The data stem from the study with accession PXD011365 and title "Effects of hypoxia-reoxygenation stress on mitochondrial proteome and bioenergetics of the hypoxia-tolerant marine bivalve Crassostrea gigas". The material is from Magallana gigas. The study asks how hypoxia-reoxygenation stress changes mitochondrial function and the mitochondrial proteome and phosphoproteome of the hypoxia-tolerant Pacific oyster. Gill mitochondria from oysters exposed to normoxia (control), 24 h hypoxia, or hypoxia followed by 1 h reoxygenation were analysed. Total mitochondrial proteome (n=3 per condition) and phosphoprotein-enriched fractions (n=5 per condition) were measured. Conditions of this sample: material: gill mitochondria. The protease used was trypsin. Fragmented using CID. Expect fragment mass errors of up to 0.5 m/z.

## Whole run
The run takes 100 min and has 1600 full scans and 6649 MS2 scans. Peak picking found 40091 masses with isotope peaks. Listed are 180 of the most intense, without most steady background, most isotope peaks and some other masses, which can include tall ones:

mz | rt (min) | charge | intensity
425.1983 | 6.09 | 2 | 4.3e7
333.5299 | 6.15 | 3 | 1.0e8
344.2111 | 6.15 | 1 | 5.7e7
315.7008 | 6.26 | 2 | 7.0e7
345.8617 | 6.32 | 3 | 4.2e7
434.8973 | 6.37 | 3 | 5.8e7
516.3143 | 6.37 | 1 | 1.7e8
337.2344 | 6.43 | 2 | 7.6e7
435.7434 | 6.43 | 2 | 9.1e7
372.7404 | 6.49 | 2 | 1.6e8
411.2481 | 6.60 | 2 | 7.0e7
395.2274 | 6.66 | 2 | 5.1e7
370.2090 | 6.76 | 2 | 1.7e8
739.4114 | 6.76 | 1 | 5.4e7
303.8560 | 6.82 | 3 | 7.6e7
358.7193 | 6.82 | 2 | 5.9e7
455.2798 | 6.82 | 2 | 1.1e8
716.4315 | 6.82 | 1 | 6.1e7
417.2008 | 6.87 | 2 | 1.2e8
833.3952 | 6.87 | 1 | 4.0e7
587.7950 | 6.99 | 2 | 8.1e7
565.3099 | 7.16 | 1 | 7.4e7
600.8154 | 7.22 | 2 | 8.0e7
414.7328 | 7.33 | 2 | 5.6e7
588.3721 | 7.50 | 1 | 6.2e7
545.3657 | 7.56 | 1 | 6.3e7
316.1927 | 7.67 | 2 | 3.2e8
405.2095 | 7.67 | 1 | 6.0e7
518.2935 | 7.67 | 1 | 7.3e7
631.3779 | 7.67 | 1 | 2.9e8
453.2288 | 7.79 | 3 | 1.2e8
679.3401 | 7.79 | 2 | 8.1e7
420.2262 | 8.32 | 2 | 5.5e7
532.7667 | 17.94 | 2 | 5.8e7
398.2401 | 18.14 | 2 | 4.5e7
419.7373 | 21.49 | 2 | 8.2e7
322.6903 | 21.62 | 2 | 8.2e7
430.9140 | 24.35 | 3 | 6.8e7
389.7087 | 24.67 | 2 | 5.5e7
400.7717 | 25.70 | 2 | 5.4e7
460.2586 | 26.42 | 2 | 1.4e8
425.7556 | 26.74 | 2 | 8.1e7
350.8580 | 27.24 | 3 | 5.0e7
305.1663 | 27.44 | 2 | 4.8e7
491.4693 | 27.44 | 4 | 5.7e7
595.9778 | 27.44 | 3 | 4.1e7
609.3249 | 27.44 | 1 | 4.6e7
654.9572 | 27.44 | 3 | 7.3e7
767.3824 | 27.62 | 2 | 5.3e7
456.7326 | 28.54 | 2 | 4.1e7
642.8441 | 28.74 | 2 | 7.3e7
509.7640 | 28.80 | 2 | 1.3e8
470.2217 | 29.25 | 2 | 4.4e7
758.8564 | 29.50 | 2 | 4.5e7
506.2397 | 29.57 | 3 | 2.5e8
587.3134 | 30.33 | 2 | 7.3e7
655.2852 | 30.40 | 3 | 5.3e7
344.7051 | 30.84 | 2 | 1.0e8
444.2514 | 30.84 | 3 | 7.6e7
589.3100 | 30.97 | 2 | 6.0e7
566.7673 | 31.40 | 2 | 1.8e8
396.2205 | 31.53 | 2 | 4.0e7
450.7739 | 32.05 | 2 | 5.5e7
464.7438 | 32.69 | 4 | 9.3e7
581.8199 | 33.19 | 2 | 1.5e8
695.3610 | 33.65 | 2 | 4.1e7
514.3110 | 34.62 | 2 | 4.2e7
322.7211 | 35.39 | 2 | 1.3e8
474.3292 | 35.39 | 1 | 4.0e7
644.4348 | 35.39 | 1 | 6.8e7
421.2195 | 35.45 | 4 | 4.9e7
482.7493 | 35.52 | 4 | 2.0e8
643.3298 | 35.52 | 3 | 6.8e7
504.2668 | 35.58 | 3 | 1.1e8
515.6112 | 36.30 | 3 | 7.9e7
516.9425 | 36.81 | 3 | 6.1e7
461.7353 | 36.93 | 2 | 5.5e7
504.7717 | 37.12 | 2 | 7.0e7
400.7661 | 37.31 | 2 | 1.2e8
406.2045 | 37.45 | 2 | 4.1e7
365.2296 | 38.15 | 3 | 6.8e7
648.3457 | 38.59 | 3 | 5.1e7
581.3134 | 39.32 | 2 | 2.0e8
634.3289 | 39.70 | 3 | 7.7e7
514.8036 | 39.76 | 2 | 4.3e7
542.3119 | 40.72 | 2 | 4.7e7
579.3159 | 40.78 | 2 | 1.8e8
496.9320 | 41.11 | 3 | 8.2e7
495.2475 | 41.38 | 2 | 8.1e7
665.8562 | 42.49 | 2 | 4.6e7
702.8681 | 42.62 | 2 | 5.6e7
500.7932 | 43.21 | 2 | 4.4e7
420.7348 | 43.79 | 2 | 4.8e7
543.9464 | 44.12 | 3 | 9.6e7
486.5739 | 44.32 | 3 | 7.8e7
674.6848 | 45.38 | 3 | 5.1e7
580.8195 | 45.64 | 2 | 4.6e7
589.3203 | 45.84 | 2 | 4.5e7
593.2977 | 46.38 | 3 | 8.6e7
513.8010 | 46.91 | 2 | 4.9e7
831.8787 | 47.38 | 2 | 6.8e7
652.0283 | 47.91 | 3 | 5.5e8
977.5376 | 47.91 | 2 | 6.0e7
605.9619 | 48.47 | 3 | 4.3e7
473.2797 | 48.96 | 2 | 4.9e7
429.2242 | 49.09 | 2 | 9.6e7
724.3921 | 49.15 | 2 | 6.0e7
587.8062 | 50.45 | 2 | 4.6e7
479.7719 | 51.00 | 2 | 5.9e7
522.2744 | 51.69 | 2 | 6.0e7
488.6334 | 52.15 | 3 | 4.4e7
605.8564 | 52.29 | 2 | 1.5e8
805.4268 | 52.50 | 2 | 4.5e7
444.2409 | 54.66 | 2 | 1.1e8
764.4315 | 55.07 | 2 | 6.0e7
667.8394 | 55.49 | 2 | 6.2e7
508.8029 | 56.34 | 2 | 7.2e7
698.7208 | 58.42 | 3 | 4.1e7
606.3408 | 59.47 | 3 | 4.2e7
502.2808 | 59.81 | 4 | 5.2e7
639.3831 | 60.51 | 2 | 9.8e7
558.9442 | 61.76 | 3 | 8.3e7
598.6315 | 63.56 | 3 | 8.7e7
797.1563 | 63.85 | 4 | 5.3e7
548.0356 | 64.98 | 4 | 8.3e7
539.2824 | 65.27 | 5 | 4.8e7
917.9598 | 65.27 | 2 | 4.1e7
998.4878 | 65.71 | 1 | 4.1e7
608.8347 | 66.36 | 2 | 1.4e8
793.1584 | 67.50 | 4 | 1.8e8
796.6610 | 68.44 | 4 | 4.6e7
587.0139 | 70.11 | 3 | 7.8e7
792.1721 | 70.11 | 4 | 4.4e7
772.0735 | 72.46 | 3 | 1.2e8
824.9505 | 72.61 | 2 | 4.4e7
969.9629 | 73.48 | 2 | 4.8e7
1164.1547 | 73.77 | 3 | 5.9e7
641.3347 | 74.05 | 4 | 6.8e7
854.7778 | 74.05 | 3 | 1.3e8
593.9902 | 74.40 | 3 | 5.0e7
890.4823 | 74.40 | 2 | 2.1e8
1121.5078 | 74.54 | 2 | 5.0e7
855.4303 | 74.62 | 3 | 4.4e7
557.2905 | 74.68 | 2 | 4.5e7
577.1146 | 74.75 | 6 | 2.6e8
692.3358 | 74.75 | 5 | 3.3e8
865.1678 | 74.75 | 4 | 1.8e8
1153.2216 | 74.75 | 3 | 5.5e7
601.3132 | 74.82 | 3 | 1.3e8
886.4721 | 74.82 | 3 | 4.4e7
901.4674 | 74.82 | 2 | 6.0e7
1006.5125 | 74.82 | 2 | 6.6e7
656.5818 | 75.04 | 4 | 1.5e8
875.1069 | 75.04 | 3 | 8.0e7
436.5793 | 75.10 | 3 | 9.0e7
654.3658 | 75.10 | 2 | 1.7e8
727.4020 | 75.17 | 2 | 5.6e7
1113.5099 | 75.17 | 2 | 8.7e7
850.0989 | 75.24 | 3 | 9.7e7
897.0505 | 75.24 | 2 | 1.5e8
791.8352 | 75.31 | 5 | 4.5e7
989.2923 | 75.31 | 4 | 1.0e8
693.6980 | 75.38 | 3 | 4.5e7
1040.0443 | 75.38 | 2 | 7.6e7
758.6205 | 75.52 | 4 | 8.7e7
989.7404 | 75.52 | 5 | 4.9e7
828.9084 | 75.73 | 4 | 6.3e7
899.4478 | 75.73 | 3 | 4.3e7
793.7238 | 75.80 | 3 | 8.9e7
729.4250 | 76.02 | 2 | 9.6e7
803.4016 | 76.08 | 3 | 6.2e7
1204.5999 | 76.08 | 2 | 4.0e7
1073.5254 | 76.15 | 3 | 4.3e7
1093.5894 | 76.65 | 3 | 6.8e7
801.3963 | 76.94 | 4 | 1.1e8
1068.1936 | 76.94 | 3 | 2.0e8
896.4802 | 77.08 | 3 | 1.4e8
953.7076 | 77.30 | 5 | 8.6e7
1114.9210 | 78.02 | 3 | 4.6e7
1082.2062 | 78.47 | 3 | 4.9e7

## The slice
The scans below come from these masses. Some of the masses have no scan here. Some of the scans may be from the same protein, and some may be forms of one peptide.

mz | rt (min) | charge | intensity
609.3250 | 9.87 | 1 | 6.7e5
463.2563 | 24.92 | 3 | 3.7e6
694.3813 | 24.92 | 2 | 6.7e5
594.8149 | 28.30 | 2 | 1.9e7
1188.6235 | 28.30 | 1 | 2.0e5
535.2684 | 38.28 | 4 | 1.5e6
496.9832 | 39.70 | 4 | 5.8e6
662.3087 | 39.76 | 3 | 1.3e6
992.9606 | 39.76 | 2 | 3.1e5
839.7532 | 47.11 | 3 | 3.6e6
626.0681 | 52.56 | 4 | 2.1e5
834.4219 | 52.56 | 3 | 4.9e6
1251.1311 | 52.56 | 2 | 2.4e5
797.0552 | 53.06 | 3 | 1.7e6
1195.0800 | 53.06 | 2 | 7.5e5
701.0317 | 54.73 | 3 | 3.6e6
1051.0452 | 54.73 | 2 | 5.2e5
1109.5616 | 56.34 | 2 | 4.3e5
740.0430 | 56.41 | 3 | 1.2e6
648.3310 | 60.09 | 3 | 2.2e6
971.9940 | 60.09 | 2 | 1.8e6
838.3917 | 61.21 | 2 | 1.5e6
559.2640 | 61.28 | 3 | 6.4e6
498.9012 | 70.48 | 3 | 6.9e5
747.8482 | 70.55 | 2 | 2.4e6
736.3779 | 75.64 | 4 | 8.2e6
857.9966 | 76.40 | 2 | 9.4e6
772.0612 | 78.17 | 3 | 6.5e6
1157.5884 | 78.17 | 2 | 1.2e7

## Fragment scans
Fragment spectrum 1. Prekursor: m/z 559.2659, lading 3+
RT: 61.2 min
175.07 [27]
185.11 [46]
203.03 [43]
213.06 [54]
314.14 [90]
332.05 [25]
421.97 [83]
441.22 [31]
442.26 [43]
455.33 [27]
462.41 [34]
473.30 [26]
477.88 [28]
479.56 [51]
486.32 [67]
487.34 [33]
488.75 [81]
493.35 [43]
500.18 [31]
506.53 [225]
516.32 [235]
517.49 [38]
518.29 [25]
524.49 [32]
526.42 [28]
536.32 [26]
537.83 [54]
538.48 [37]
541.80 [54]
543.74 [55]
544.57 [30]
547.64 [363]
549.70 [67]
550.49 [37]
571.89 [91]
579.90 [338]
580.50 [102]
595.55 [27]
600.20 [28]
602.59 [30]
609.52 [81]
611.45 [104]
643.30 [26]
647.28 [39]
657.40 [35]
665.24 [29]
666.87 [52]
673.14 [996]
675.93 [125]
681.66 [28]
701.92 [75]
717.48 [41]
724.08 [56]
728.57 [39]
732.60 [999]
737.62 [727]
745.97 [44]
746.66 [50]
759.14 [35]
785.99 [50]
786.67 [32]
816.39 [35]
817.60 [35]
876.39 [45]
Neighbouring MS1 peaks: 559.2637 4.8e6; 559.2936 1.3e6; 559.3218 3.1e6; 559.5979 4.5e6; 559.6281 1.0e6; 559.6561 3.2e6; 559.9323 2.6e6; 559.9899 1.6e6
Best match: DSEWFGFYKPGQSK
Confidence: 99%
Close rivals: none in contention
Ions assigned:
175.07 [27] = a_2+
185.11 [46] = unknown
203.03 [43] = b_2+
213.06 [54] = unknown
314.14 [90] = b_3-H2O+
332.05 [25] = b_3+
421.97 [83] = unknown
441.22 [31] = unknown
442.26 [43] = unknown
455.33 [27] = unknown
462.41 [34] = unknown
473.30 [26] = unknown
477.88 [28] = y_8++
479.56 [51] = unknown
486.32 [67] = unknown
487.34 [33] = unknown
488.75 [81] = unknown
493.35 [43] = unknown
500.18 [31] = unknown
506.53 [225] = y_9++
516.32 [235] = y_5+
517.49 [38] = y_5+ M+1
518.29 [25] = unknown
524.49 [32] = unknown
526.42 [28] = unknown
536.32 [26] = unknown
537.83 [54] = unknown
538.48 [37] = unknown
541.80 [54] = unknown
543.74 [55] = unknown
544.57 [30] = unknown
547.64 [363] = unknown
549.70 [67] = unknown
550.49 [37] = unknown
571.89 [91] = b_9-H2O++
579.90 [338] = y_10++
580.50 [102] = unknown
595.55 [27] = unknown
600.20 [28] = unknown
602.59 [30] = unknown
609.52 [81] = unknown
611.45 [104] = unknown
643.30 [26] = unknown
647.28 [39] = b_5-H2O+
657.40 [35] = unknown
665.24 [29] = b_5+
666.87 [52] = unknown
673.14 [996] = y_11++
675.93 [125] = unknown
681.66 [28] = unknown
701.92 [75] = unknown
717.48 [41] = unknown
724.08 [56] = unknown
728.57 [39] = unknown
732.60 [999] = unknown
737.62 [727] = y_12++
745.97 [44] = unknown
746.66 [50] = unknown
759.14 [35] = unknown
785.99 [50] = unknown
786.67 [32] = unknown
816.39 [35] = unknown
817.60 [35] = unknown
876.39 [45] = unknown

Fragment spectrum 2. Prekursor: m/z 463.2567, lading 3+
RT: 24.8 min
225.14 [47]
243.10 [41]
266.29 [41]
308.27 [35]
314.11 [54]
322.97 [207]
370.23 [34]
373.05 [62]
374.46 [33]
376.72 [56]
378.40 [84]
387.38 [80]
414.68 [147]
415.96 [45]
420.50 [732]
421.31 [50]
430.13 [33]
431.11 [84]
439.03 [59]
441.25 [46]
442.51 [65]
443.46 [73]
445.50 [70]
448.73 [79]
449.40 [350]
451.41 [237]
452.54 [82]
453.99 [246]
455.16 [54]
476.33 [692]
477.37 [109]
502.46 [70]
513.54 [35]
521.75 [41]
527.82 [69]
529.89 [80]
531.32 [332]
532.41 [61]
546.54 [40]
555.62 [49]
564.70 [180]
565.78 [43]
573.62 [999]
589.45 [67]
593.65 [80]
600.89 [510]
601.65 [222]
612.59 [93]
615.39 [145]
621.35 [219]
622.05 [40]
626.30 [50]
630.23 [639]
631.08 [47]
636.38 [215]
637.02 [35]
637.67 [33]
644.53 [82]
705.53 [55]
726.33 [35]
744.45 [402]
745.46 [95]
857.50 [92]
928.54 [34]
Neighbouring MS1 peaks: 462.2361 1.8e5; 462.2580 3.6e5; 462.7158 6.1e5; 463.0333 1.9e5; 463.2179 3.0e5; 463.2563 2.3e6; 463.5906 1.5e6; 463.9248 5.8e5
Best match: (+42.01)-SLSREELANKAK
Confidence: 99%
Close rivals: none in contention
Ions assigned:
225.14 [47] = b_2-H2O+
243.10 [41] = b_2+
266.29 [41] = unknown
308.27 [35] = unknown
314.11 [54] = unknown
322.97 [207] = y_6++
370.23 [34] = unknown
373.05 [62] = unknown
374.46 [33] = unknown
376.72 [56] = unknown
378.40 [84] = y_7-H2O++
387.38 [80] = y_7++
414.68 [147] = unknown
415.96 [45] = unknown
420.50 [732] = y_11+++ or b_7-H2O++
421.31 [50] = unknown
430.13 [33] = unknown
431.11 [84] = unknown
439.03 [59] = unknown
441.25 [46] = unknown
442.51 [65] = unknown
443.46 [73] = unknown
445.50 [70] = unknown
448.73 [79] = unknown
449.40 [350] = unknown
451.41 [237] = unknown
452.54 [82] = unknown
453.99 [246] = unknown
455.16 [54] = unknown
476.33 [692] = unknown
477.37 [109] = unknown
502.46 [70] = unknown
513.54 [35] = unknown
521.75 [41] = unknown
527.82 [69] = unknown
529.89 [80] = y_9++
531.32 [332] = y_5+
532.41 [61] = y_5+ M+1
546.54 [40] = unknown
555.62 [49] = unknown
564.70 [180] = unknown
565.78 [43] = unknown
573.62 [999] = y_10++
589.45 [67] = unknown
593.65 [80] = unknown
600.89 [510] = unknown
601.65 [222] = unknown
612.59 [93] = b_11-H2O++
615.39 [145] = b_5+
621.35 [219] = b_11++
622.05 [40] = unknown
626.30 [50] = unknown
630.23 [639] = y_11++
631.08 [47] = unknown
636.38 [215] = unknown
637.02 [35] = unknown
637.67 [33] = unknown
644.53 [82] = y_6+
705.53 [55] = unknown
726.33 [35] = unknown
744.45 [402] = b_6+
745.46 [95] = b_6+ M+1
857.50 [92] = b_7+
928.54 [34] = b_8+

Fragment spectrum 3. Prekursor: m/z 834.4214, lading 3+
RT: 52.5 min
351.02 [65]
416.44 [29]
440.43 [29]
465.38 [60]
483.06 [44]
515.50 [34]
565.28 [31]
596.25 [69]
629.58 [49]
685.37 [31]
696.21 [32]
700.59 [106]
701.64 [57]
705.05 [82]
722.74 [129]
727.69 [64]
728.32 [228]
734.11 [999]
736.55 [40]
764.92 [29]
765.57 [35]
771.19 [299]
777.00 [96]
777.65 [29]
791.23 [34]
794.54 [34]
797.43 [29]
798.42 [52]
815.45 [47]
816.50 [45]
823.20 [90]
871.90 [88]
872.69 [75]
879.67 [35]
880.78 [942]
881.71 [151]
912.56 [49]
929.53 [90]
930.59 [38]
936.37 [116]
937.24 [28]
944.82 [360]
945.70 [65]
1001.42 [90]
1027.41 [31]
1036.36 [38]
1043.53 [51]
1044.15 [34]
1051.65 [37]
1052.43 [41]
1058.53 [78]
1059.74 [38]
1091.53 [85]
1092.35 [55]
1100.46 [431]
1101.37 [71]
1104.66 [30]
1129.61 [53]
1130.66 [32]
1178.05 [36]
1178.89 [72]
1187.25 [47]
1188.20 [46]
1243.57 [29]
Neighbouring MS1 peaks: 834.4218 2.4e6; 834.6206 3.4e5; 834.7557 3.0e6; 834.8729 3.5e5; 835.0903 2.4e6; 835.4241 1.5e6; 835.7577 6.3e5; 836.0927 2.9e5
Best match: (+42.01)-MEPTLKPASNFNAENDANVLRK
Confidence: 99%
Close rivals: none in contention
Ions assigned:
351.02 [65] = unknown
416.44 [29] = y_3+
440.43 [29] = unknown
465.38 [60] = unknown
483.06 [44] = unknown
515.50 [34] = y_4+
565.28 [31] = unknown
596.25 [69] = b_5-H2O+
629.58 [49] = unknown
685.37 [31] = unknown
696.21 [32] = unknown
700.59 [106] = y_6+
701.64 [57] = y_6+ M+1
705.05 [82] = unknown
722.74 [129] = b_13++
727.69 [64] = unknown
728.32 [228] = unknown
734.11 [999] = y_20+++
736.55 [40] = unknown
764.92 [29] = unknown
765.57 [35] = unknown
771.19 [299] = unknown
777.00 [96] = y_21+++
777.65 [29] = unknown
791.23 [34] = unknown
794.54 [34] = unknown
797.43 [29] = y_7-H2O+
798.42 [52] = y_7-NH3+
815.45 [47] = y_7+
816.50 [45] = unknown
823.20 [90] = y_15-H2O++
871.90 [88] = y_16-NH3++ or y_16-H2O++
872.69 [75] = unknown
879.67 [35] = unknown
880.78 [942] = y_16++
881.71 [151] = unknown
912.56 [49] = unknown
929.53 [90] = y_8+
930.59 [38] = y_8+ M+1
936.37 [116] = unknown
937.24 [28] = unknown
944.82 [360] = y_17++
945.70 [65] = unknown
1001.42 [90] = y_18++
1027.41 [31] = unknown
1036.36 [38] = unknown
1043.53 [51] = unknown
1044.15 [34] = unknown
1051.65 [37] = y_19++
1052.43 [41] = unknown
1058.53 [78] = y_9+
1059.74 [38] = unknown
1091.53 [85] = unknown
1092.35 [55] = unknown
1100.46 [431] = y_20++ or b_20++
1101.37 [71] = unknown
1104.66 [30] = unknown
1129.61 [53] = y_10+
1130.66 [32] = y_10+ M+1
1178.05 [36] = b_21++
1178.89 [72] = unknown
1187.25 [47] = unknown
1188.20 [46] = unknown
1243.57 [29] = y_11+

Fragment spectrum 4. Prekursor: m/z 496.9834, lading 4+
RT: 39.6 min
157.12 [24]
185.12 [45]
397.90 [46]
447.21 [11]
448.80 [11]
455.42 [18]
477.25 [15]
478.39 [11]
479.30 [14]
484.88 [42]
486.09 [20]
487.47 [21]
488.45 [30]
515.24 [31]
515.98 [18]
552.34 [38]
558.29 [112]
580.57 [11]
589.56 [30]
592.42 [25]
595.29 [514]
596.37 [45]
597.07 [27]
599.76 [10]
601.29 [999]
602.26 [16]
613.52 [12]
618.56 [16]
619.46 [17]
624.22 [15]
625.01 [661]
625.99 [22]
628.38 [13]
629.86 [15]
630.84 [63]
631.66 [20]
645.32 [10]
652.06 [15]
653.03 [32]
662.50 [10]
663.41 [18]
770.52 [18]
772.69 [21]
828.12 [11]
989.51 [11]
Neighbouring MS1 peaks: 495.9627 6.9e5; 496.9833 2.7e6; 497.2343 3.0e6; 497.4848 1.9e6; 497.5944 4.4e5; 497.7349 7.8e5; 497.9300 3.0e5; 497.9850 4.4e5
Best match: LAEQAERYDDMADAMKK
Confidence: 99%
Close rivals: none in contention
Ions assigned:
157.12 [24] = a_2+
185.12 [45] = b_2+
397.90 [46] = y_7++
447.21 [11] = unknown
448.80 [11] = unknown
455.42 [18] = unknown
477.25 [15] = unknown
478.39 [11] = unknown
479.30 [14] = unknown
484.88 [42] = unknown
486.09 [20] = unknown
487.47 [21] = unknown
488.45 [30] = unknown
515.24 [31] = unknown
515.98 [18] = unknown
552.34 [38] = unknown
558.29 [112] = y_14+++
580.57 [11] = unknown
589.56 [30] = unknown
592.42 [25] = y_5+
595.29 [514] = y_15-H2O+++
596.37 [45] = unknown
597.07 [27] = unknown
599.76 [10] = unknown
601.29 [999] = y_15+++
602.26 [16] = unknown
613.52 [12] = unknown
618.56 [16] = unknown
619.46 [17] = unknown
624.22 [15] = unknown
625.01 [661] = y_16+++
625.99 [22] = unknown
628.38 [13] = unknown
629.86 [15] = unknown
630.84 [63] = unknown
631.66 [20] = unknown
645.32 [10] = unknown
652.06 [15] = unknown
653.03 [32] = b_11-H2O++
662.50 [10] = unknown
663.41 [18] = unknown
770.52 [18] = unknown
772.69 [21] = y_13++
828.12 [11] = unknown
989.51 [11] = unknown

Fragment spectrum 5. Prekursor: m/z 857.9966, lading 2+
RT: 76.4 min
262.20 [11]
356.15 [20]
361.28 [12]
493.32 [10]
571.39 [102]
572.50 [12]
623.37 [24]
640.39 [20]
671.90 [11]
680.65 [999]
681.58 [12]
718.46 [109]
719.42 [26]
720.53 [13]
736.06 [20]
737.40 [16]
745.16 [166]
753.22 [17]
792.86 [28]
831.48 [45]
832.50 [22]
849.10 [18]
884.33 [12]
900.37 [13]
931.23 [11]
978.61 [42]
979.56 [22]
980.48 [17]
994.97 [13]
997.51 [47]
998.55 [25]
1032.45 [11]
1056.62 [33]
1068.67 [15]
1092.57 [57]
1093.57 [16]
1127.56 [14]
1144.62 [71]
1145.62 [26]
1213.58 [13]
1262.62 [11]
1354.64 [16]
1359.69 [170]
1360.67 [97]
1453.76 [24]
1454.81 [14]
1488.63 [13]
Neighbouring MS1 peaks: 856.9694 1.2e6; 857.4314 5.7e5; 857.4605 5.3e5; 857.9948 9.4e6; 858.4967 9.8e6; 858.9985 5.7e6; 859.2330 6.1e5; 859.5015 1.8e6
Best match: ILEPGLNFIFPIVDK
Confidence: 99%
Close rivals: none in contention
Ions assigned:
262.20 [11] = unknown
356.15 [20] = b_3+
361.28 [12] = unknown
493.32 [10] = unknown
571.39 [102] = y_5+
572.50 [12] = y_5+ M+1
623.37 [24] = b_6+
640.39 [20] = unknown
671.90 [11] = unknown
680.65 [999] = y_12++
681.58 [12] = unknown
718.46 [109] = y_6+
719.42 [26] = unknown
720.53 [13] = unknown
736.06 [20] = unknown
737.40 [16] = b_7+
745.16 [166] = y_13++
753.22 [17] = unknown
792.86 [28] = unknown
831.48 [45] = y_7+
832.50 [22] = y_7+ M+1
849.10 [18] = unknown
884.33 [12] = unknown
900.37 [13] = unknown
931.23 [11] = unknown
978.61 [42] = y_8+
979.56 [22] = unknown
980.48 [17] = unknown
994.97 [13] = unknown
997.51 [47] = b_9+
998.55 [25] = b_9+ M+1
1032.45 [11] = unknown
1056.62 [33] = unknown
1068.67 [15] = unknown
1092.57 [57] = y_9+
1093.57 [16] = y_9+ M+1
1127.56 [14] = unknown
1144.62 [71] = b_10+
1145.62 [26] = b_10+ M+1
1213.58 [13] = unknown
1262.62 [11] = unknown
1354.64 [16] = unknown
1359.69 [170] = y_12+
1360.67 [97] = y_12+ M+1
1453.76 [24] = b_13+
1454.81 [14] = b_13+ M+1
1488.63 [13] = unknown

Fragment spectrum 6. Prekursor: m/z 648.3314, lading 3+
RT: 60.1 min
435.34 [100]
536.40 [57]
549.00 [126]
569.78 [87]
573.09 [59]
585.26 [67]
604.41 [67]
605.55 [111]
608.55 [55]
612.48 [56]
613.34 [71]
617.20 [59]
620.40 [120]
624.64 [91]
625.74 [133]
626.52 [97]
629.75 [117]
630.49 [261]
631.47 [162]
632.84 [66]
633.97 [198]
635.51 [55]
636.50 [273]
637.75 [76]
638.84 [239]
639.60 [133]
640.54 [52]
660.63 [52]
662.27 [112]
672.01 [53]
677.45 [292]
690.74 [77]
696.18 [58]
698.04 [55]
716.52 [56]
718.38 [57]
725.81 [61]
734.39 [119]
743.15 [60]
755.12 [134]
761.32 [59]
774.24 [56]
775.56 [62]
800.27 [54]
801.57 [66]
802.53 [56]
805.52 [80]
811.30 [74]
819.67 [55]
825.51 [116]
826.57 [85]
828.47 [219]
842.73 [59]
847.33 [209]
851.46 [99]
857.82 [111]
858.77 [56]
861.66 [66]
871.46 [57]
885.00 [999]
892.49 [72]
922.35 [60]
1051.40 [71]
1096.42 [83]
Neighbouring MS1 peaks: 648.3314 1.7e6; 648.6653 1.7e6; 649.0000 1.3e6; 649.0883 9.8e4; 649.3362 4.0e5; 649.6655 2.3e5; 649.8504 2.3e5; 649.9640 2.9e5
Best match: LQSGYNAIGFSQGGQFLR
Confidence: 99%
Close rivals: none in contention
Ions assigned:
435.34 [100] = y_3+
536.40 [57] = unknown
549.00 [126] = y_10++
569.78 [87] = b_11++
573.09 [59] = unknown
585.26 [67] = unknown
604.41 [67] = unknown
605.55 [111] = y_11++
608.55 [55] = unknown
612.48 [56] = unknown
613.34 [71] = unknown
617.20 [59] = unknown
620.40 [120] = y_5+
624.64 [91] = unknown
625.74 [133] = unknown
626.52 [97] = unknown
629.75 [117] = unknown
630.49 [261] = unknown
631.47 [162] = unknown
632.84 [66] = unknown
633.97 [198] = b_12++
635.51 [55] = unknown
636.50 [273] = unknown
637.75 [76] = unknown
638.84 [239] = unknown
639.60 [133] = unknown
640.54 [52] = unknown
660.63 [52] = unknown
662.27 [112] = b_13++
672.01 [53] = unknown
677.45 [292] = y_6+
690.74 [77] = unknown
696.18 [58] = unknown
698.04 [55] = y_13++
716.52 [56] = unknown
718.38 [57] = unknown
725.81 [61] = unknown
734.39 [119] = b_7+
743.15 [60] = unknown
755.12 [134] = b_15++
761.32 [59] = unknown
774.24 [56] = unknown
775.56 [62] = unknown
800.27 [54] = unknown
801.57 [66] = unknown
802.53 [56] = unknown
805.52 [80] = y_7+
811.30 [74] = unknown
819.67 [55] = unknown
825.51 [116] = unknown
826.57 [85] = unknown
828.47 [219] = b_16++
842.73 [59] = unknown
847.33 [209] = b_8+
851.46 [99] = y_16++
857.82 [111] = unknown
858.77 [56] = unknown
861.66 [66] = unknown
871.46 [57] = unknown
885.00 [999] = b_17++
892.49 [72] = y_8+
922.35 [60] = unknown
1051.40 [71] = unknown
1096.42 [83] = unknown

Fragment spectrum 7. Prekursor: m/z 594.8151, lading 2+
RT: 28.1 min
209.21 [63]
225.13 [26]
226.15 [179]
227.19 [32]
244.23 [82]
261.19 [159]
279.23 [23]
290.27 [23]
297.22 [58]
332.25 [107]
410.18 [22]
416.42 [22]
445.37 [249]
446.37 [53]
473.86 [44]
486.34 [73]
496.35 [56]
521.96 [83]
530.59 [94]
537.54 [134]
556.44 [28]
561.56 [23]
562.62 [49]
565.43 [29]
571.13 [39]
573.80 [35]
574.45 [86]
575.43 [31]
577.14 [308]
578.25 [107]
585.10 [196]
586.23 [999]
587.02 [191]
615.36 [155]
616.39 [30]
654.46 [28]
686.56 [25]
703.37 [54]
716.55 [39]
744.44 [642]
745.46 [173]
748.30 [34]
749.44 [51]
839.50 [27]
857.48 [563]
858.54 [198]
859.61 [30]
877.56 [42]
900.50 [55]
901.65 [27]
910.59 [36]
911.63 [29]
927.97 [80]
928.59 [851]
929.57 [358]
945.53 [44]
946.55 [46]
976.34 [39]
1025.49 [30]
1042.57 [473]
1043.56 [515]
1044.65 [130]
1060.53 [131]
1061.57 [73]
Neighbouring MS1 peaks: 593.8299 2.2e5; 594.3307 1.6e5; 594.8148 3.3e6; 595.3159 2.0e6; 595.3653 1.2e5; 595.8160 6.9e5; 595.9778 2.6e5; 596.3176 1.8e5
Compared with scan 2, this peptide measures about 199.13 Da lighter. Shared peaks include scan 2's b_5+, b_6+, b_7+ and b_8+. Moved by the same mass, divided by the ion's charge: that scan's y_5+ to 332.25 (y_3+ here), y_6+ to 445.37 (y_4+ here), y_10++ to 473.86 (y_8++ here), y_11++ to 530.59 (y_9++ here).
Best match: (+42.01)-SLSREELANK
Confidence: 99%
Close rivals: none in contention
Ions assigned:
209.21 [63] = unknown
225.13 [26] = b_2-H2O+
226.15 [179] = b_2-NH3+
227.19 [32] = unknown
244.23 [82] = y_2-NH3+
261.19 [159] = y_2+
279.23 [23] = unknown
290.27 [23] = unknown
297.22 [58] = unknown
332.25 [107] = y_3+
410.18 [22] = unknown
416.42 [22] = unknown
445.37 [249] = y_4+
446.37 [53] = y_4+ M+1
473.86 [44] = y_8++
486.34 [73] = b_4+
496.35 [56] = unknown
521.96 [83] = unknown
530.59 [94] = y_9++
537.54 [134] = unknown
556.44 [28] = y_5-H2O+
561.56 [23] = unknown
562.62 [49] = unknown
565.43 [29] = unknown
571.13 [39] = unknown
573.80 [35] = unknown
574.45 [86] = y_5+
575.43 [31] = y_5+ M+1
577.14 [308] = unknown
578.25 [107] = unknown
585.10 [196] = unknown
586.23 [999] = prec-H2O++
587.02 [191] = unknown
615.36 [155] = b_5+
616.39 [30] = b_5+ M+1
654.46 [28] = unknown
686.56 [25] = unknown
703.37 [54] = y_6+
716.55 [39] = unknown
744.44 [642] = b_6+
745.46 [173] = b_6+ M+1
748.30 [34] = unknown
749.44 [51] = unknown
839.50 [27] = b_7-H2O+
857.48 [563] = b_7+
858.54 [198] = b_7+ M+1
859.61 [30] = unknown
877.56 [42] = unknown
900.50 [55] = a_8+
901.65 [27] = unknown
910.59 [36] = b_8-H2O+
911.63 [29] = unknown
927.97 [80] = unknown
928.59 [851] = b_8+
929.57 [358] = b_8+ M+1
945.53 [44] = unknown
946.55 [46] = y_8+
976.34 [39] = unknown
1025.49 [30] = b_9-NH3+
1042.57 [473] = b_9+
1043.56 [515] = unknown
1044.65 [130] = unknown
1060.53 [131] = unknown
1061.57 [73] = unknown

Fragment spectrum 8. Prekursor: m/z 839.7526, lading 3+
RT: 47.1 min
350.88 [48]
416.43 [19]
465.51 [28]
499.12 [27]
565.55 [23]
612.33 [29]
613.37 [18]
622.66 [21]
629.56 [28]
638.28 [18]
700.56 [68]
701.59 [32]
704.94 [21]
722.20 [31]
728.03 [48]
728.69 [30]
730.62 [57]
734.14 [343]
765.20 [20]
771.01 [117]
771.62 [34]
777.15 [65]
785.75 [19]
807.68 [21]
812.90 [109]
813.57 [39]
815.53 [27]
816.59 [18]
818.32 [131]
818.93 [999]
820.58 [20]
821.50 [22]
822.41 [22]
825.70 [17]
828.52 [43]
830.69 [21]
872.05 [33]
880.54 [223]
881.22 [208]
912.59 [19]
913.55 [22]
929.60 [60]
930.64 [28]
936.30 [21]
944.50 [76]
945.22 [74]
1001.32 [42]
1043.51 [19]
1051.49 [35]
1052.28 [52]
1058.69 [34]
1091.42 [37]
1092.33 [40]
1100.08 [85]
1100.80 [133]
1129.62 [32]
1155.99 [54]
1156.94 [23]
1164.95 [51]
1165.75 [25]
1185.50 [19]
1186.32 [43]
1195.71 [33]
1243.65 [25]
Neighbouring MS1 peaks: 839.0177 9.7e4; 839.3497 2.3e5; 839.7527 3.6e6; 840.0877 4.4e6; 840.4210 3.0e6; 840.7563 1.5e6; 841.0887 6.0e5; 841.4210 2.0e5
Compared with scan 3, the neutral mass is about 15.99 Da heavier. Recurring here: scan 3's y_7+, y_8+, y_9+, y_10+, y_11+, y_16++, y_17++ and y_20+++. Moved by the same mass, divided by the ion's charge: that scan's b_21++ to 1186.32.
Best match: (+42.01)-M(+15.99)EPTLKPASNFNAENDANVLRK
Confidence: 99%
Close rivals: none in contention
Ions assigned:
350.88 [48] = unknown
416.43 [19] = unknown
465.51 [28] = unknown
499.12 [27] = unknown
565.55 [23] = unknown
612.33 [29] = unknown
613.37 [18] = unknown
622.66 [21] = unknown
629.56 [28] = unknown
638.28 [18] = unknown
700.56 [68] = y_6+
701.59 [32] = y_6+ M+1
704.94 [21] = unknown
722.20 [31] = unknown
728.03 [48] = unknown
728.69 [30] = unknown
730.62 [57] = unknown
734.14 [343] = y_20+++
765.20 [20] = unknown
771.01 [117] = y_21-H2O+++
771.62 [34] = unknown
777.15 [65] = unknown
785.75 [19] = unknown
807.68 [21] = unknown
812.90 [109] = unknown
813.57 [39] = unknown
815.53 [27] = y_7+
816.59 [18] = unknown
818.32 [131] = unknown
818.93 [999] = unknown
820.58 [20] = unknown
821.50 [22] = unknown
822.41 [22] = unknown
825.70 [17] = unknown
828.52 [43] = unknown
830.69 [21] = unknown
872.05 [33] = unknown
880.54 [223] = y_16++
881.22 [208] = unknown
912.59 [19] = unknown
913.55 [22] = unknown
929.60 [60] = y_8+
930.64 [28] = y_8+ M+1
936.30 [21] = unknown
944.50 [76] = y_17++
945.22 [74] = unknown
1001.32 [42] = unknown
1043.51 [19] = unknown
1051.49 [35] = unknown
1052.28 [52] = unknown
1058.69 [34] = y_9+
1091.42 [37] = unknown
1092.33 [40] = unknown
1100.08 [85] = y_20++
1100.80 [133] = unknown
1129.62 [32] = y_10+
1155.99 [54] = unknown
1156.94 [23] = unknown
1164.95 [51] = unknown
1165.75 [25] = unknown
1185.50 [19] = unknown
1186.32 [43] = b_21++
1195.71 [33] = unknown
1243.65 [25] = y_11+

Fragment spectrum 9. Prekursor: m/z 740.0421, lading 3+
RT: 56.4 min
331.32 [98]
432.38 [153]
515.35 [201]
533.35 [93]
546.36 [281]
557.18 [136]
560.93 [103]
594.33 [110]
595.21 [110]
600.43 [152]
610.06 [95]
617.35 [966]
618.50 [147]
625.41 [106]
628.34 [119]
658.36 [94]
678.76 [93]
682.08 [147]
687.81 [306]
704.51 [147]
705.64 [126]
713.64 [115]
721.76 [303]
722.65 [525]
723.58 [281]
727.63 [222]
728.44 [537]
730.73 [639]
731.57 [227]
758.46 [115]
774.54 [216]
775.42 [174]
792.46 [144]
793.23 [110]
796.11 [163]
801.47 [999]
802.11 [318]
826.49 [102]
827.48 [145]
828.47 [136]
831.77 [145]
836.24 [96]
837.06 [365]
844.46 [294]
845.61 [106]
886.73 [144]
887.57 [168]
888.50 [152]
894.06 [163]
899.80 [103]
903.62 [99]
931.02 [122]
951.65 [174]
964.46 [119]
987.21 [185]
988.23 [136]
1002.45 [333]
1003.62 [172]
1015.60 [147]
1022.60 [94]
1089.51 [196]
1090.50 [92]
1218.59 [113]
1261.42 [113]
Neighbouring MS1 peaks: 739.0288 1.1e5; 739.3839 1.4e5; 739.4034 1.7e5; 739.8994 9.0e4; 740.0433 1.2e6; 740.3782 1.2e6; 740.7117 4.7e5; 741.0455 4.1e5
Best match: ILNSEAFQTEQINIANGEAR
Confidence: 99%
Close rivals: none in contention
Ions assigned:
331.32 [98] = unknown
432.38 [153] = y_4+
515.35 [201] = unknown
533.35 [93] = unknown
546.36 [281] = y_5+
557.18 [136] = unknown
560.93 [103] = unknown
594.33 [110] = unknown
595.21 [110] = unknown
600.43 [152] = unknown
610.06 [95] = unknown
617.35 [966] = y_6+
618.50 [147] = y_6+ M+1
625.41 [106] = unknown
628.34 [119] = b_6+
658.36 [94] = y_12++
678.76 [93] = unknown
682.08 [147] = unknown
687.81 [306] = b_12++
704.51 [147] = unknown
705.64 [126] = unknown
713.64 [115] = unknown
721.76 [303] = unknown
722.65 [525] = y_13++
723.58 [281] = unknown
727.63 [222] = unknown
728.44 [537] = unknown
730.73 [639] = unknown
731.57 [227] = unknown
758.46 [115] = b_7-NH3+
774.54 [216] = unknown
775.42 [174] = unknown
792.46 [144] = b_14-H2O++
793.23 [110] = unknown
796.11 [163] = y_14++
801.47 [999] = b_14++
802.11 [318] = unknown
826.49 [102] = y_8-H2O+
827.48 [145] = y_8-NH3+
828.47 [136] = unknown
831.77 [145] = y_15++
836.24 [96] = unknown
837.06 [365] = b_15++
844.46 [294] = y_8+
845.61 [106] = y_8+ M+1
886.73 [144] = unknown
887.57 [168] = unknown
888.50 [152] = unknown
894.06 [163] = b_16++
899.80 [103] = unknown
903.62 [99] = b_8+
931.02 [122] = unknown
951.65 [174] = unknown
964.46 [119] = unknown
987.21 [185] = b_18++
988.23 [136] = unknown
1002.45 [333] = unknown
1003.62 [172] = unknown
1015.60 [147] = unknown
1022.60 [94] = b_19++
1089.51 [196] = unknown
1090.50 [92] = unknown
1218.59 [113] = unknown
1261.42 [113] = unknown

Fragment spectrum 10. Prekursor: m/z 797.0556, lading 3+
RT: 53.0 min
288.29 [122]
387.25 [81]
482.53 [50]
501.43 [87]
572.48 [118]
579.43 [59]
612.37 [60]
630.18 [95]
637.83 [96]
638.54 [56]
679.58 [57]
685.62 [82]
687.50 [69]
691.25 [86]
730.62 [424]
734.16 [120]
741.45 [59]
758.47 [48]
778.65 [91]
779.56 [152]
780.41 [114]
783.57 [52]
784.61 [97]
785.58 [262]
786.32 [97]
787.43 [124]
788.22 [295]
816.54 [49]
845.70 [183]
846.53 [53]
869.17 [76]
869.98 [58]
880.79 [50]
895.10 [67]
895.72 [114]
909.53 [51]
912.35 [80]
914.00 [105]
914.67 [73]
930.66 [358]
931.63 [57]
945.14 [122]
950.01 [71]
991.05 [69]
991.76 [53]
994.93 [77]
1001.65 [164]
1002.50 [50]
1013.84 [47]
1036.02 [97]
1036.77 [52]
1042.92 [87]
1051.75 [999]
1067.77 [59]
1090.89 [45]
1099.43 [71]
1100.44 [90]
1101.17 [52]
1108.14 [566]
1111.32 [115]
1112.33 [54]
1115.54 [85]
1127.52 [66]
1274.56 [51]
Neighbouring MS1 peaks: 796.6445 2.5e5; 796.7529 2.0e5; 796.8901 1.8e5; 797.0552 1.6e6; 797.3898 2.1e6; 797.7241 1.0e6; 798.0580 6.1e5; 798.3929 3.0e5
Against scan 8, this peptide measures about 128.09 Da lighter. Moved by the same mass: scan 8's y_6+ to 572.48 (y_5+ here), y_7+ to 687.50 (y_6+ here), y_9+ to 930.66 (y_8+ here), y_10+ to 1001.65 (y_9+ here), y_11+ to 1115.54 (y_10+ here).
Best match: (+42.01)-M(+15.99)EPTLKPASNFNAENDANVLR
Confidence: 99%
Close rivals: none in contention
Ions assigned:
288.29 [122] = y_2+
387.25 [81] = y_3+
482.53 [50] = unknown
501.43 [87] = y_4+
572.48 [118] = y_5+
579.43 [59] = unknown
612.37 [60] = b_5-H2O+
630.18 [95] = unknown
637.83 [96] = b_11++
638.54 [56] = unknown
679.58 [57] = unknown
685.62 [82] = unknown
687.50 [69] = y_6+
691.25 [86] = y_19+++
730.62 [424] = b_13++
734.16 [120] = y_20+++
741.45 [59] = b_6-NH3+
758.47 [48] = b_6+
778.65 [91] = unknown
779.56 [152] = unknown
780.41 [114] = unknown
783.57 [52] = y_7-H2O+
784.61 [97] = unknown
785.58 [262] = unknown
786.32 [97] = unknown
787.43 [124] = unknown
788.22 [295] = unknown
816.54 [49] = y_15++
845.70 [183] = unknown
846.53 [53] = unknown
869.17 [76] = unknown
869.98 [58] = unknown
880.79 [50] = y_16++
895.10 [67] = unknown
895.72 [114] = unknown
909.53 [51] = unknown
912.35 [80] = unknown
914.00 [105] = unknown
914.67 [73] = unknown
930.66 [358] = y_8+
931.63 [57] = y_8+ M+1
945.14 [122] = b_17++
950.01 [71] = unknown
991.05 [69] = unknown
991.76 [53] = unknown
994.93 [77] = unknown
1001.65 [164] = y_9+
1002.50 [50] = y_9+ M+1
1013.84 [47] = unknown
1036.02 [97] = y_19++
1036.77 [52] = unknown
1042.92 [87] = unknown
1051.75 [999] = b_19++
1067.77 [59] = unknown
1090.89 [45] = unknown
1099.43 [71] = unknown
1100.44 [90] = unknown
1101.17 [52] = unknown
1108.14 [566] = b_20++
1111.32 [115] = unknown
1112.33 [54] = unknown
1115.54 [85] = y_10+
1127.52 [66] = b_10+
1274.56 [51] = unknown

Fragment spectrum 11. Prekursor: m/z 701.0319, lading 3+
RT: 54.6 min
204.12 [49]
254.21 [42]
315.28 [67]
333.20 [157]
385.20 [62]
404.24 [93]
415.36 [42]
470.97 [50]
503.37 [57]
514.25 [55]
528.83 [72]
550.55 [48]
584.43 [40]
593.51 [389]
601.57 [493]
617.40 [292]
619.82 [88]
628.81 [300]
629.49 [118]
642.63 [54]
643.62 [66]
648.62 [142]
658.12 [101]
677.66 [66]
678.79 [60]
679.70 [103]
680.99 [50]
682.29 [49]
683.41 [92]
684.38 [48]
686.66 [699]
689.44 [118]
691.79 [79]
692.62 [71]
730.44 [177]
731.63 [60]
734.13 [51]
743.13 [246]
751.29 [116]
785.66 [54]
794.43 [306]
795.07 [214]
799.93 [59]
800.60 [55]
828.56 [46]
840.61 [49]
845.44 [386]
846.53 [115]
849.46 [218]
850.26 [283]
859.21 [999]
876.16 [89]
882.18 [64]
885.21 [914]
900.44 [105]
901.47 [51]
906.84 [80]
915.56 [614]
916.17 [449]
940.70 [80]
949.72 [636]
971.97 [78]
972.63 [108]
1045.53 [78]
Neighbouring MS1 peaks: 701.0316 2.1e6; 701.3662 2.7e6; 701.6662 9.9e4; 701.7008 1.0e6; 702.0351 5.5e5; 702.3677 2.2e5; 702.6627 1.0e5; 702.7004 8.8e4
Best match: ASILESEGIREADINVAEGK
Confidence: 99%
Close rivals: none in contention
Ions assigned:
204.12 [49] = y_2+
254.21 [42] = b_3-H2O+
315.28 [67] = y_3-H2O+
333.20 [157] = y_3+
385.20 [62] = b_4+
404.24 [93] = y_4+
415.36 [42] = unknown
470.97 [50] = unknown
503.37 [57] = y_5+
514.25 [55] = unknown
528.83 [72] = b_10++
550.55 [48] = unknown
584.43 [40] = unknown
593.51 [389] = b_11++
601.57 [493] = y_11++
617.40 [292] = y_6+
619.82 [88] = b_12-H2O++
628.81 [300] = b_12++
629.49 [118] = unknown
642.63 [54] = unknown
643.62 [66] = unknown
648.62 [142] = y_18+++
658.12 [101] = y_12++
677.66 [66] = unknown
678.79 [60] = unknown
679.70 [103] = unknown
680.99 [50] = unknown
682.29 [49] = unknown
683.41 [92] = unknown
684.38 [48] = unknown
686.66 [699] = y_13++ or b_13++
689.44 [118] = unknown
691.79 [79] = unknown
692.62 [71] = unknown
730.44 [177] = y_7+
731.63 [60] = y_7+ M+1
734.13 [51] = unknown
743.13 [246] = b_14++
751.29 [116] = y_14++
785.66 [54] = unknown
794.43 [306] = y_15++
795.07 [214] = unknown
799.93 [59] = b_15++
800.60 [55] = unknown
828.56 [46] = unknown
840.61 [49] = unknown
845.44 [386] = y_8+
846.53 [115] = y_8+ M+1
849.46 [218] = b_16++
850.26 [283] = unknown
859.21 [999] = y_16++
876.16 [89] = b_17-H2O++
882.18 [64] = unknown
885.21 [914] = b_17++
900.44 [105] = b_9+
901.47 [51] = b_9+ M+1
906.84 [80] = unknown
915.56 [614] = y_17++
916.17 [449] = unknown
940.70 [80] = unknown
949.72 [636] = b_18++
971.97 [78] = y_18++
972.63 [108] = unknown
1045.53 [78] = y_10+

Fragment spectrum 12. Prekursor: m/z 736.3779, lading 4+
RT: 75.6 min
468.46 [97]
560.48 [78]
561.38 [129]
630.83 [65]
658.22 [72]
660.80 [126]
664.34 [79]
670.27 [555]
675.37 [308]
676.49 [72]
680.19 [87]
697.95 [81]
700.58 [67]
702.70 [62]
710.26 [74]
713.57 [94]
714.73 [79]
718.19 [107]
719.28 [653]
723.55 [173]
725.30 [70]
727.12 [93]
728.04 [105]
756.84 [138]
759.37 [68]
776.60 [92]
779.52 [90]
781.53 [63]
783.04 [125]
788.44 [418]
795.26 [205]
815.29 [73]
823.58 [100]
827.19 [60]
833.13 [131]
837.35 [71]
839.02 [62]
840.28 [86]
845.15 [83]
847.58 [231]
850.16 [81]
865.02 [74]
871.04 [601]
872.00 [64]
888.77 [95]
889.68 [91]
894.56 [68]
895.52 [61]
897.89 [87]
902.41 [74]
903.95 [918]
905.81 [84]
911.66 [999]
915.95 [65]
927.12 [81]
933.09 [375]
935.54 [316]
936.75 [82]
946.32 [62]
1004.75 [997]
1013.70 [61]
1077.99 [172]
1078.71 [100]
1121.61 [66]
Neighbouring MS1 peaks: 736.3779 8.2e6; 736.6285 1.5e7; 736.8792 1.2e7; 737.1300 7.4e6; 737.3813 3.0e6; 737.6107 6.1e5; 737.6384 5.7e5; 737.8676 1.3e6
Best match: LHFLASPGDHLQFTEQWFIDNIVSK
Confidence: 99%
Close rivals: none in contention
Ions assigned:
468.46 [97] = y_8++
560.48 [78] = y_5+
561.38 [129] = y_9++
630.83 [65] = unknown
658.22 [72] = unknown
660.80 [126] = unknown
664.34 [79] = unknown
670.27 [555] = b_17+++
675.37 [308] = y_6+
676.49 [72] = y_6+ M+1
680.19 [87] = unknown
697.95 [81] = unknown
700.58 [67] = unknown
702.70 [62] = unknown
710.26 [74] = unknown
713.57 [94] = unknown
714.73 [79] = unknown
718.19 [107] = unknown
719.28 [653] = b_18+++
723.55 [173] = b_13-H2O++
725.30 [70] = unknown
727.12 [93] = unknown
728.04 [105] = unknown
756.84 [138] = b_19+++
759.37 [68] = unknown
776.60 [92] = unknown
779.52 [90] = unknown
781.53 [63] = unknown
783.04 [125] = b_14++
788.44 [418] = y_7+
795.26 [205] = unknown
815.29 [73] = unknown
823.58 [100] = b_8+
827.19 [60] = unknown
833.13 [131] = unknown
837.35 [71] = unknown
839.02 [62] = unknown
840.28 [86] = unknown
845.15 [83] = unknown
847.58 [231] = b_15++
850.16 [81] = unknown
865.02 [74] = unknown
871.04 [601] = b_22+++
872.00 [64] = unknown
888.77 [95] = unknown
889.68 [91] = unknown
894.56 [68] = unknown
895.52 [61] = unknown
897.89 [87] = unknown
902.41 [74] = unknown
903.95 [918] = b_23+++
905.81 [84] = unknown
911.66 [999] = b_16++
915.95 [65] = unknown
927.12 [81] = unknown
933.09 [375] = b_24+++
935.54 [316] = y_8+
936.75 [82] = unknown
946.32 [62] = unknown
1004.75 [997] = b_17++
1013.70 [61] = unknown
1077.99 [172] = b_18++
1078.71 [100] = unknown
1121.61 [66] = y_9+

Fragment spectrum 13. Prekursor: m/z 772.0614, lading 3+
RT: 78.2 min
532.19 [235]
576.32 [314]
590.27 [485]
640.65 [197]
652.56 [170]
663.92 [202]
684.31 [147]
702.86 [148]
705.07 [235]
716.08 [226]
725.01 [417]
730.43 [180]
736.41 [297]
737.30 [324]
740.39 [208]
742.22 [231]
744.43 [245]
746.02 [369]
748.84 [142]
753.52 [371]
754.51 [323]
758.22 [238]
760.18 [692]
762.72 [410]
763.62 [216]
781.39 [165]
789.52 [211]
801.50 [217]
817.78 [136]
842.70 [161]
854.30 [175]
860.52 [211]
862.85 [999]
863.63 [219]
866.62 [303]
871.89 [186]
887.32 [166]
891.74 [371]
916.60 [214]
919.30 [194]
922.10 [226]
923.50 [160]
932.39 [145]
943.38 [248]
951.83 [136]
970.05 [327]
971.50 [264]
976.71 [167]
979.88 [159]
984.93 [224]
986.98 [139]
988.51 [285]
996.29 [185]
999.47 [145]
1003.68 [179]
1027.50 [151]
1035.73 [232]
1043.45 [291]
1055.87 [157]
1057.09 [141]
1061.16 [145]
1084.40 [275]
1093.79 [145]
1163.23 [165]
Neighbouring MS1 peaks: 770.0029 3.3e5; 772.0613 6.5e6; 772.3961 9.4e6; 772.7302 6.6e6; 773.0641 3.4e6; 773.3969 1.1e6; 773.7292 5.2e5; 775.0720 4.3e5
Best match: DLFTLFESPLYQEDWLGLK
Confidence: 99%
Close rivals: none in contention
Ions assigned:
532.19 [235] = unknown
576.32 [314] = y_9++
590.27 [485] = b_5+
640.65 [197] = unknown
652.56 [170] = unknown
663.92 [202] = b_11++
684.31 [147] = unknown
702.86 [148] = unknown
705.07 [235] = unknown
716.08 [226] = unknown
725.01 [417] = y_12++
730.43 [180] = unknown
736.41 [297] = unknown
737.30 [324] = b_6+
740.39 [208] = unknown
742.22 [231] = unknown
744.43 [245] = unknown
746.02 [369] = unknown
748.84 [142] = unknown
753.52 [371] = unknown
754.51 [323] = unknown
758.22 [238] = unknown
760.18 [692] = unknown
762.72 [410] = unknown
763.62 [216] = unknown
781.39 [165] = unknown
789.52 [211] = y_13++
801.50 [217] = unknown
817.78 [136] = unknown
842.70 [161] = unknown
854.30 [175] = unknown
860.52 [211] = y_7+
862.85 [999] = y_14++
863.63 [219] = unknown
866.62 [303] = b_7+
871.89 [186] = unknown
887.32 [166] = unknown
891.74 [371] = unknown
916.60 [214] = unknown
919.30 [194] = unknown
922.10 [226] = unknown
923.50 [160] = unknown
932.39 [145] = unknown
943.38 [248] = unknown
951.83 [136] = unknown
970.05 [327] = y_16++
971.50 [264] = y_8-NH3+
976.71 [167] = unknown
979.88 [159] = unknown
984.93 [224] = unknown
986.98 [139] = unknown
988.51 [285] = y_8+
996.29 [185] = unknown
999.47 [145] = b_16++
1003.68 [179] = unknown
1027.50 [151] = unknown
1035.73 [232] = unknown
1043.45 [291] = y_17++
1055.87 [157] = unknown
1057.09 [141] = unknown
1061.16 [145] = unknown
1084.40 [275] = unknown
1093.79 [145] = unknown
1163.23 [165] = unknown

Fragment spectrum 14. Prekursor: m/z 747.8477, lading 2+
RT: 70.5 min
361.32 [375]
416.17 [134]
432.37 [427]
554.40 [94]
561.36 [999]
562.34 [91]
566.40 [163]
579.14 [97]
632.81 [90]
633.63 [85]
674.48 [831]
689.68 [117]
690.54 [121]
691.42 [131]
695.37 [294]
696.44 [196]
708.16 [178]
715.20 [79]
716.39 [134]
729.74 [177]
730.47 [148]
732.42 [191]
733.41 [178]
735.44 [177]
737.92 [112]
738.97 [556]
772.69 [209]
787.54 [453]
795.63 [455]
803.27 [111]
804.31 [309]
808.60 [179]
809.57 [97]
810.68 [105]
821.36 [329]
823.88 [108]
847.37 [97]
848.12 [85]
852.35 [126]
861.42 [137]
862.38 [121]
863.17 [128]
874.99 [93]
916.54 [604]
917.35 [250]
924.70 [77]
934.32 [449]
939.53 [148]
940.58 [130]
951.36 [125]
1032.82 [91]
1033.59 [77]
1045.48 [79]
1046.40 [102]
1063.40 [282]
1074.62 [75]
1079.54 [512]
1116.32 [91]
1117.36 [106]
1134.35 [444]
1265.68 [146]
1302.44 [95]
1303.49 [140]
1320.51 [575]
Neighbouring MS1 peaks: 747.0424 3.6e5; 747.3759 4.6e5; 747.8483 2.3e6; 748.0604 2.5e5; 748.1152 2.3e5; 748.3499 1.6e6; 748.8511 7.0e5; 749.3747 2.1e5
Best match: DNGEYEIIEAWR
Confidence: 99%
Close rivals: none in contention
Ions assigned:
361.32 [375] = y_2+
416.17 [134] = b_4+
432.37 [427] = y_3+
554.40 [94] = unknown
561.36 [999] = y_4+
562.34 [91] = unknown
566.40 [163] = unknown
579.14 [97] = b_5+
632.81 [90] = unknown
633.63 [85] = unknown
674.48 [831] = y_5+
689.68 [117] = unknown
690.54 [121] = y_11++
691.42 [131] = unknown
695.37 [294] = unknown
696.44 [196] = unknown
708.16 [178] = b_6+
715.20 [79] = unknown
716.39 [134] = unknown
729.74 [177] = unknown
730.47 [148] = unknown
732.42 [191] = unknown
733.41 [178] = unknown
735.44 [177] = unknown
737.92 [112] = unknown
738.97 [556] = prec-H2O++
772.69 [209] = unknown
787.54 [453] = y_6+
795.63 [455] = unknown
803.27 [111] = b_7-H2O+
804.31 [309] = b_7-NH3+
808.60 [179] = unknown
809.57 [97] = unknown
810.68 [105] = unknown
821.36 [329] = b_7+
823.88 [108] = unknown
847.37 [97] = unknown
848.12 [85] = unknown
852.35 [126] = unknown
861.42 [137] = unknown
862.38 [121] = unknown
863.17 [128] = unknown
874.99 [93] = unknown
916.54 [604] = y_7+
917.35 [250] = y_7+ M+1
924.70 [77] = unknown
934.32 [449] = b_8+
939.53 [148] = unknown
940.58 [130] = unknown
951.36 [125] = unknown
1032.82 [91] = unknown
1033.59 [77] = unknown
1045.48 [79] = b_9-H2O+
1046.40 [102] = b_9-NH3+
1063.40 [282] = b_9+
1074.62 [75] = unknown
1079.54 [512] = y_8+
1116.32 [91] = unknown
1117.36 [106] = unknown
1134.35 [444] = b_10+
1265.68 [146] = y_10+
1302.44 [95] = b_11-H2O+
1303.49 [140] = b_11-NH3+
1320.51 [575] = b_11+

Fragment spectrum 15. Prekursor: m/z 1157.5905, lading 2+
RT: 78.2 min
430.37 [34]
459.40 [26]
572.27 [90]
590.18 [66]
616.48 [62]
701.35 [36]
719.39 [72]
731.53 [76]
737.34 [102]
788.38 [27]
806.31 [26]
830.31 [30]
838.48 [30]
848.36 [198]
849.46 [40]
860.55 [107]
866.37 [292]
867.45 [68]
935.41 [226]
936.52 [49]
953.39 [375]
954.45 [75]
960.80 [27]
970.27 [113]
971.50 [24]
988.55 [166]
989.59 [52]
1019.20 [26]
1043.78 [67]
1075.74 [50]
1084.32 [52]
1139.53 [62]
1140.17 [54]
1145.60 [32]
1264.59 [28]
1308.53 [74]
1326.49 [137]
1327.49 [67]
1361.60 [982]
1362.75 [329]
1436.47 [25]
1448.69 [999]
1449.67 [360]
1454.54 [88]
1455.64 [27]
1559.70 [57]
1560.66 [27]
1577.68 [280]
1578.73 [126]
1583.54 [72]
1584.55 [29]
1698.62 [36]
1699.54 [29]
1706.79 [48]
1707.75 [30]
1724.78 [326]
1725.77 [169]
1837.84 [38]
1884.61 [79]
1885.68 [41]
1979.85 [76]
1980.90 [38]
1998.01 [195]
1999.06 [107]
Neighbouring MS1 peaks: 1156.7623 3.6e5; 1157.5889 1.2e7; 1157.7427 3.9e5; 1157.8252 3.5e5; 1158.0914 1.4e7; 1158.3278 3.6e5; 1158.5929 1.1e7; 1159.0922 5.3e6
Same neutral mass as scan 13, in a different charge state and at about the same time. The peaks in common include scan 13's b_5+, b_6+, b_7+, y_7+ and y_8+.
Best match: DLFTLFESPLYQEDWLGLK
Confidence: 99%
Close rivals: none in contention
Ions assigned:
430.37 [34] = y_4+
459.40 [26] = unknown
572.27 [90] = b_5-H2O+
590.18 [66] = b_5+
616.48 [62] = y_5+
701.35 [36] = unknown
719.39 [72] = b_6-H2O+
731.53 [76] = y_6+
737.34 [102] = b_6+
788.38 [27] = unknown
806.31 [26] = unknown
830.31 [30] = unknown
838.48 [30] = a_7+
848.36 [198] = b_7-H2O+
849.46 [40] = b_7-H2O+ M+1
860.55 [107] = y_7+
866.37 [292] = b_7+
867.45 [68] = b_7+ M+1
935.41 [226] = b_8-H2O+
936.52 [49] = b_8-H2O+ M+1
953.39 [375] = b_8+
954.45 [75] = b_8+ M+1
960.80 [27] = unknown
970.27 [113] = y_16++ or y_8-H2O+
971.50 [24] = unknown
988.55 [166] = y_8+
989.59 [52] = y_8+ M+1
1019.20 [26] = unknown
1043.78 [67] = unknown
1075.74 [50] = unknown
1084.32 [52] = unknown
1139.53 [62] = unknown
1140.17 [54] = unknown
1145.60 [32] = b_10-H2O+
1264.59 [28] = y_10+
1308.53 [74] = b_11-H2O+
1326.49 [137] = b_11+
1327.49 [67] = b_11+ M+1
1361.60 [982] = y_11+
1362.75 [329] = y_11+ M+1
1436.47 [25] = unknown
1448.69 [999] = y_12+
1449.67 [360] = y_12+ M+1
1454.54 [88] = b_12+
1455.64 [27] = b_12+ M+1
1559.70 [57] = y_13-H2O+
1560.66 [27] = unknown
1577.68 [280] = y_13+
1578.73 [126] = y_13+ M+1
1583.54 [72] = b_13+
1584.55 [29] = b_13+ M+1
1698.62 [36] = b_14+
1699.54 [29] = b_14+ M+1
1706.79 [48] = y_14-H2O+
1707.75 [30] = unknown
1724.78 [326] = y_14+
1725.77 [169] = y_14+ M+1
1837.84 [38] = y_15+
1884.61 [79] = unknown
1885.68 [41] = unknown
1979.85 [76] = b_16-H2O+
1980.90 [38] = unknown
1998.01 [195] = b_16+
1999.06 [107] = b_16+ M+1

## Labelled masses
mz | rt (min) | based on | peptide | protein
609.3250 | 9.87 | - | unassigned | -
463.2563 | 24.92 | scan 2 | (+42.01)-SLSREELANKAK | 14-3-3 protein zeta (K1P9N7)
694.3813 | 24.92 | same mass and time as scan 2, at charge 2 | (+42.01)-SLSREELANKAK | 14-3-3 protein zeta (K1P9N7)
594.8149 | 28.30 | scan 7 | (+42.01)-SLSREELANK | 14-3-3 protein zeta (K1P9N7)
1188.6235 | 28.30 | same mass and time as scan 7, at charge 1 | (+42.01)-SLSREELANK | 14-3-3 protein zeta (K1P9N7)
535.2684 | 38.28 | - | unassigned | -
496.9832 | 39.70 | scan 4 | LAEQAERYDDMADAMKK | 14-3-3 protein zeta (K1P9N7)
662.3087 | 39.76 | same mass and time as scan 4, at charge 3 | LAEQAERYDDMADAMKK | 14-3-3 protein zeta (K1P9N7)
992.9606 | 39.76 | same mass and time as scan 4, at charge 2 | LAEQAERYDDMADAMKK | 14-3-3 protein zeta (K1P9N7)
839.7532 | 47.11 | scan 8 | (+42.01)-M(+15.99)EPTLKPASNFNAENDANVLRK | Annexin (A0A8W8MLT7)
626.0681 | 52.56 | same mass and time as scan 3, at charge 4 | (+42.01)-MEPTLKPASNFNAENDANVLRK | Annexin (A0A8W8MLT7)
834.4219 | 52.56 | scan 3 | (+42.01)-MEPTLKPASNFNAENDANVLRK | Annexin (A0A8W8MLT7)
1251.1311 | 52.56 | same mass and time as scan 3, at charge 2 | (+42.01)-MEPTLKPASNFNAENDANVLRK | Annexin (A0A8W8MLT7)
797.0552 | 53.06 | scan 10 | (+42.01)-M(+15.99)EPTLKPASNFNAENDANVLR | Annexin (A0A8W8MLT7)
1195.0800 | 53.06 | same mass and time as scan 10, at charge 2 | (+42.01)-M(+15.99)EPTLKPASNFNAENDANVLR | Annexin (A0A8W8MLT7)
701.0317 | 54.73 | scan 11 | ASILESEGIREADINVAEGK | Band 7 domain-containing protein (A0A8W8HWV7)
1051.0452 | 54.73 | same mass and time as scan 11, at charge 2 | ASILESEGIREADINVAEGK | Band 7 domain-containing protein (A0A8W8HWV7)
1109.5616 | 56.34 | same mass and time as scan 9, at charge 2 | ILNSEAFQTEQINIANGEAR | Band 7 domain-containing protein (A0A8W8HWV7)
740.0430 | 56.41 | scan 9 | ILNSEAFQTEQINIANGEAR | Band 7 domain-containing protein (A0A8W8HWV7)
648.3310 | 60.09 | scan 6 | LQSGYNAIGFSQGGQFLR | Palmitoyl-protein thioesterase 1 (A0A8W8JR52)
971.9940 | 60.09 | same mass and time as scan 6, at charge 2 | LQSGYNAIGFSQGGQFLR | Palmitoyl-protein thioesterase 1 (A0A8W8JR52)
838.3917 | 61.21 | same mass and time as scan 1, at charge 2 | DSEWFGFYKPGQSK | Palmitoyl-protein thioesterase 1 (A0A8W8JR52)
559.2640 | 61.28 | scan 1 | DSEWFGFYKPGQSK | Palmitoyl-protein thioesterase 1 (A0A8W8JR52)
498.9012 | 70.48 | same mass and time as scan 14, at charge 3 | DNGEYEIIEAWR | glutamate dehydrogenase [NAD(P)(+)] (K1QRQ2)
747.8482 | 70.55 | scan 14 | DNGEYEIIEAWR | glutamate dehydrogenase [NAD(P)(+)] (K1QRQ2)
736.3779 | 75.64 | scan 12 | LHFLASPGDHLQFTEQWFIDNIVSK | Palmitoyl-protein thioesterase 1 (A0A8W8JR52)
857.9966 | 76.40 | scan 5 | ILEPGLNFIFPIVDK | Band 7 domain-containing protein (A0A8W8HWV7)
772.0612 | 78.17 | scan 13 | DLFTLFESPLYQEDWLGLK | Palmitoyl-protein thioesterase 1 (A0A8W8JR52)
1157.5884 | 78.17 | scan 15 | DLFTLFESPLYQEDWLGLK | Palmitoyl-protein thioesterase 1 (A0A8W8JR52)

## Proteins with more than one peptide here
- Scans 1, 6, 12, 13 and 15: 4 peptides of Palmitoyl-protein thioesterase 1 (A0A8W8JR52, Magallana gigas). These scans cover residues 94-111, 229-261 and 269-293 of its 297 residues.
- Scans 2, 4 and 7: 3 peptides of 14-3-3 protein zeta (CGI_10014966, K1P9N7, Magallana gigas). These scans cover residues 2-30 of its 304 residues.
- Scans 3, 8 and 10: 2 peptides of Annexin (A0A8W8MLT7, Magallana gigas). These scans cover residues 1-22 of its 409 residues.
- Scans 5, 9 and 11: 3 peptides of Band 7 domain-containing protein (A0A8W8HWV7, Magallana gigas). These scans cover residues 73-87, 217-236 and 241-260 of its 361 residues.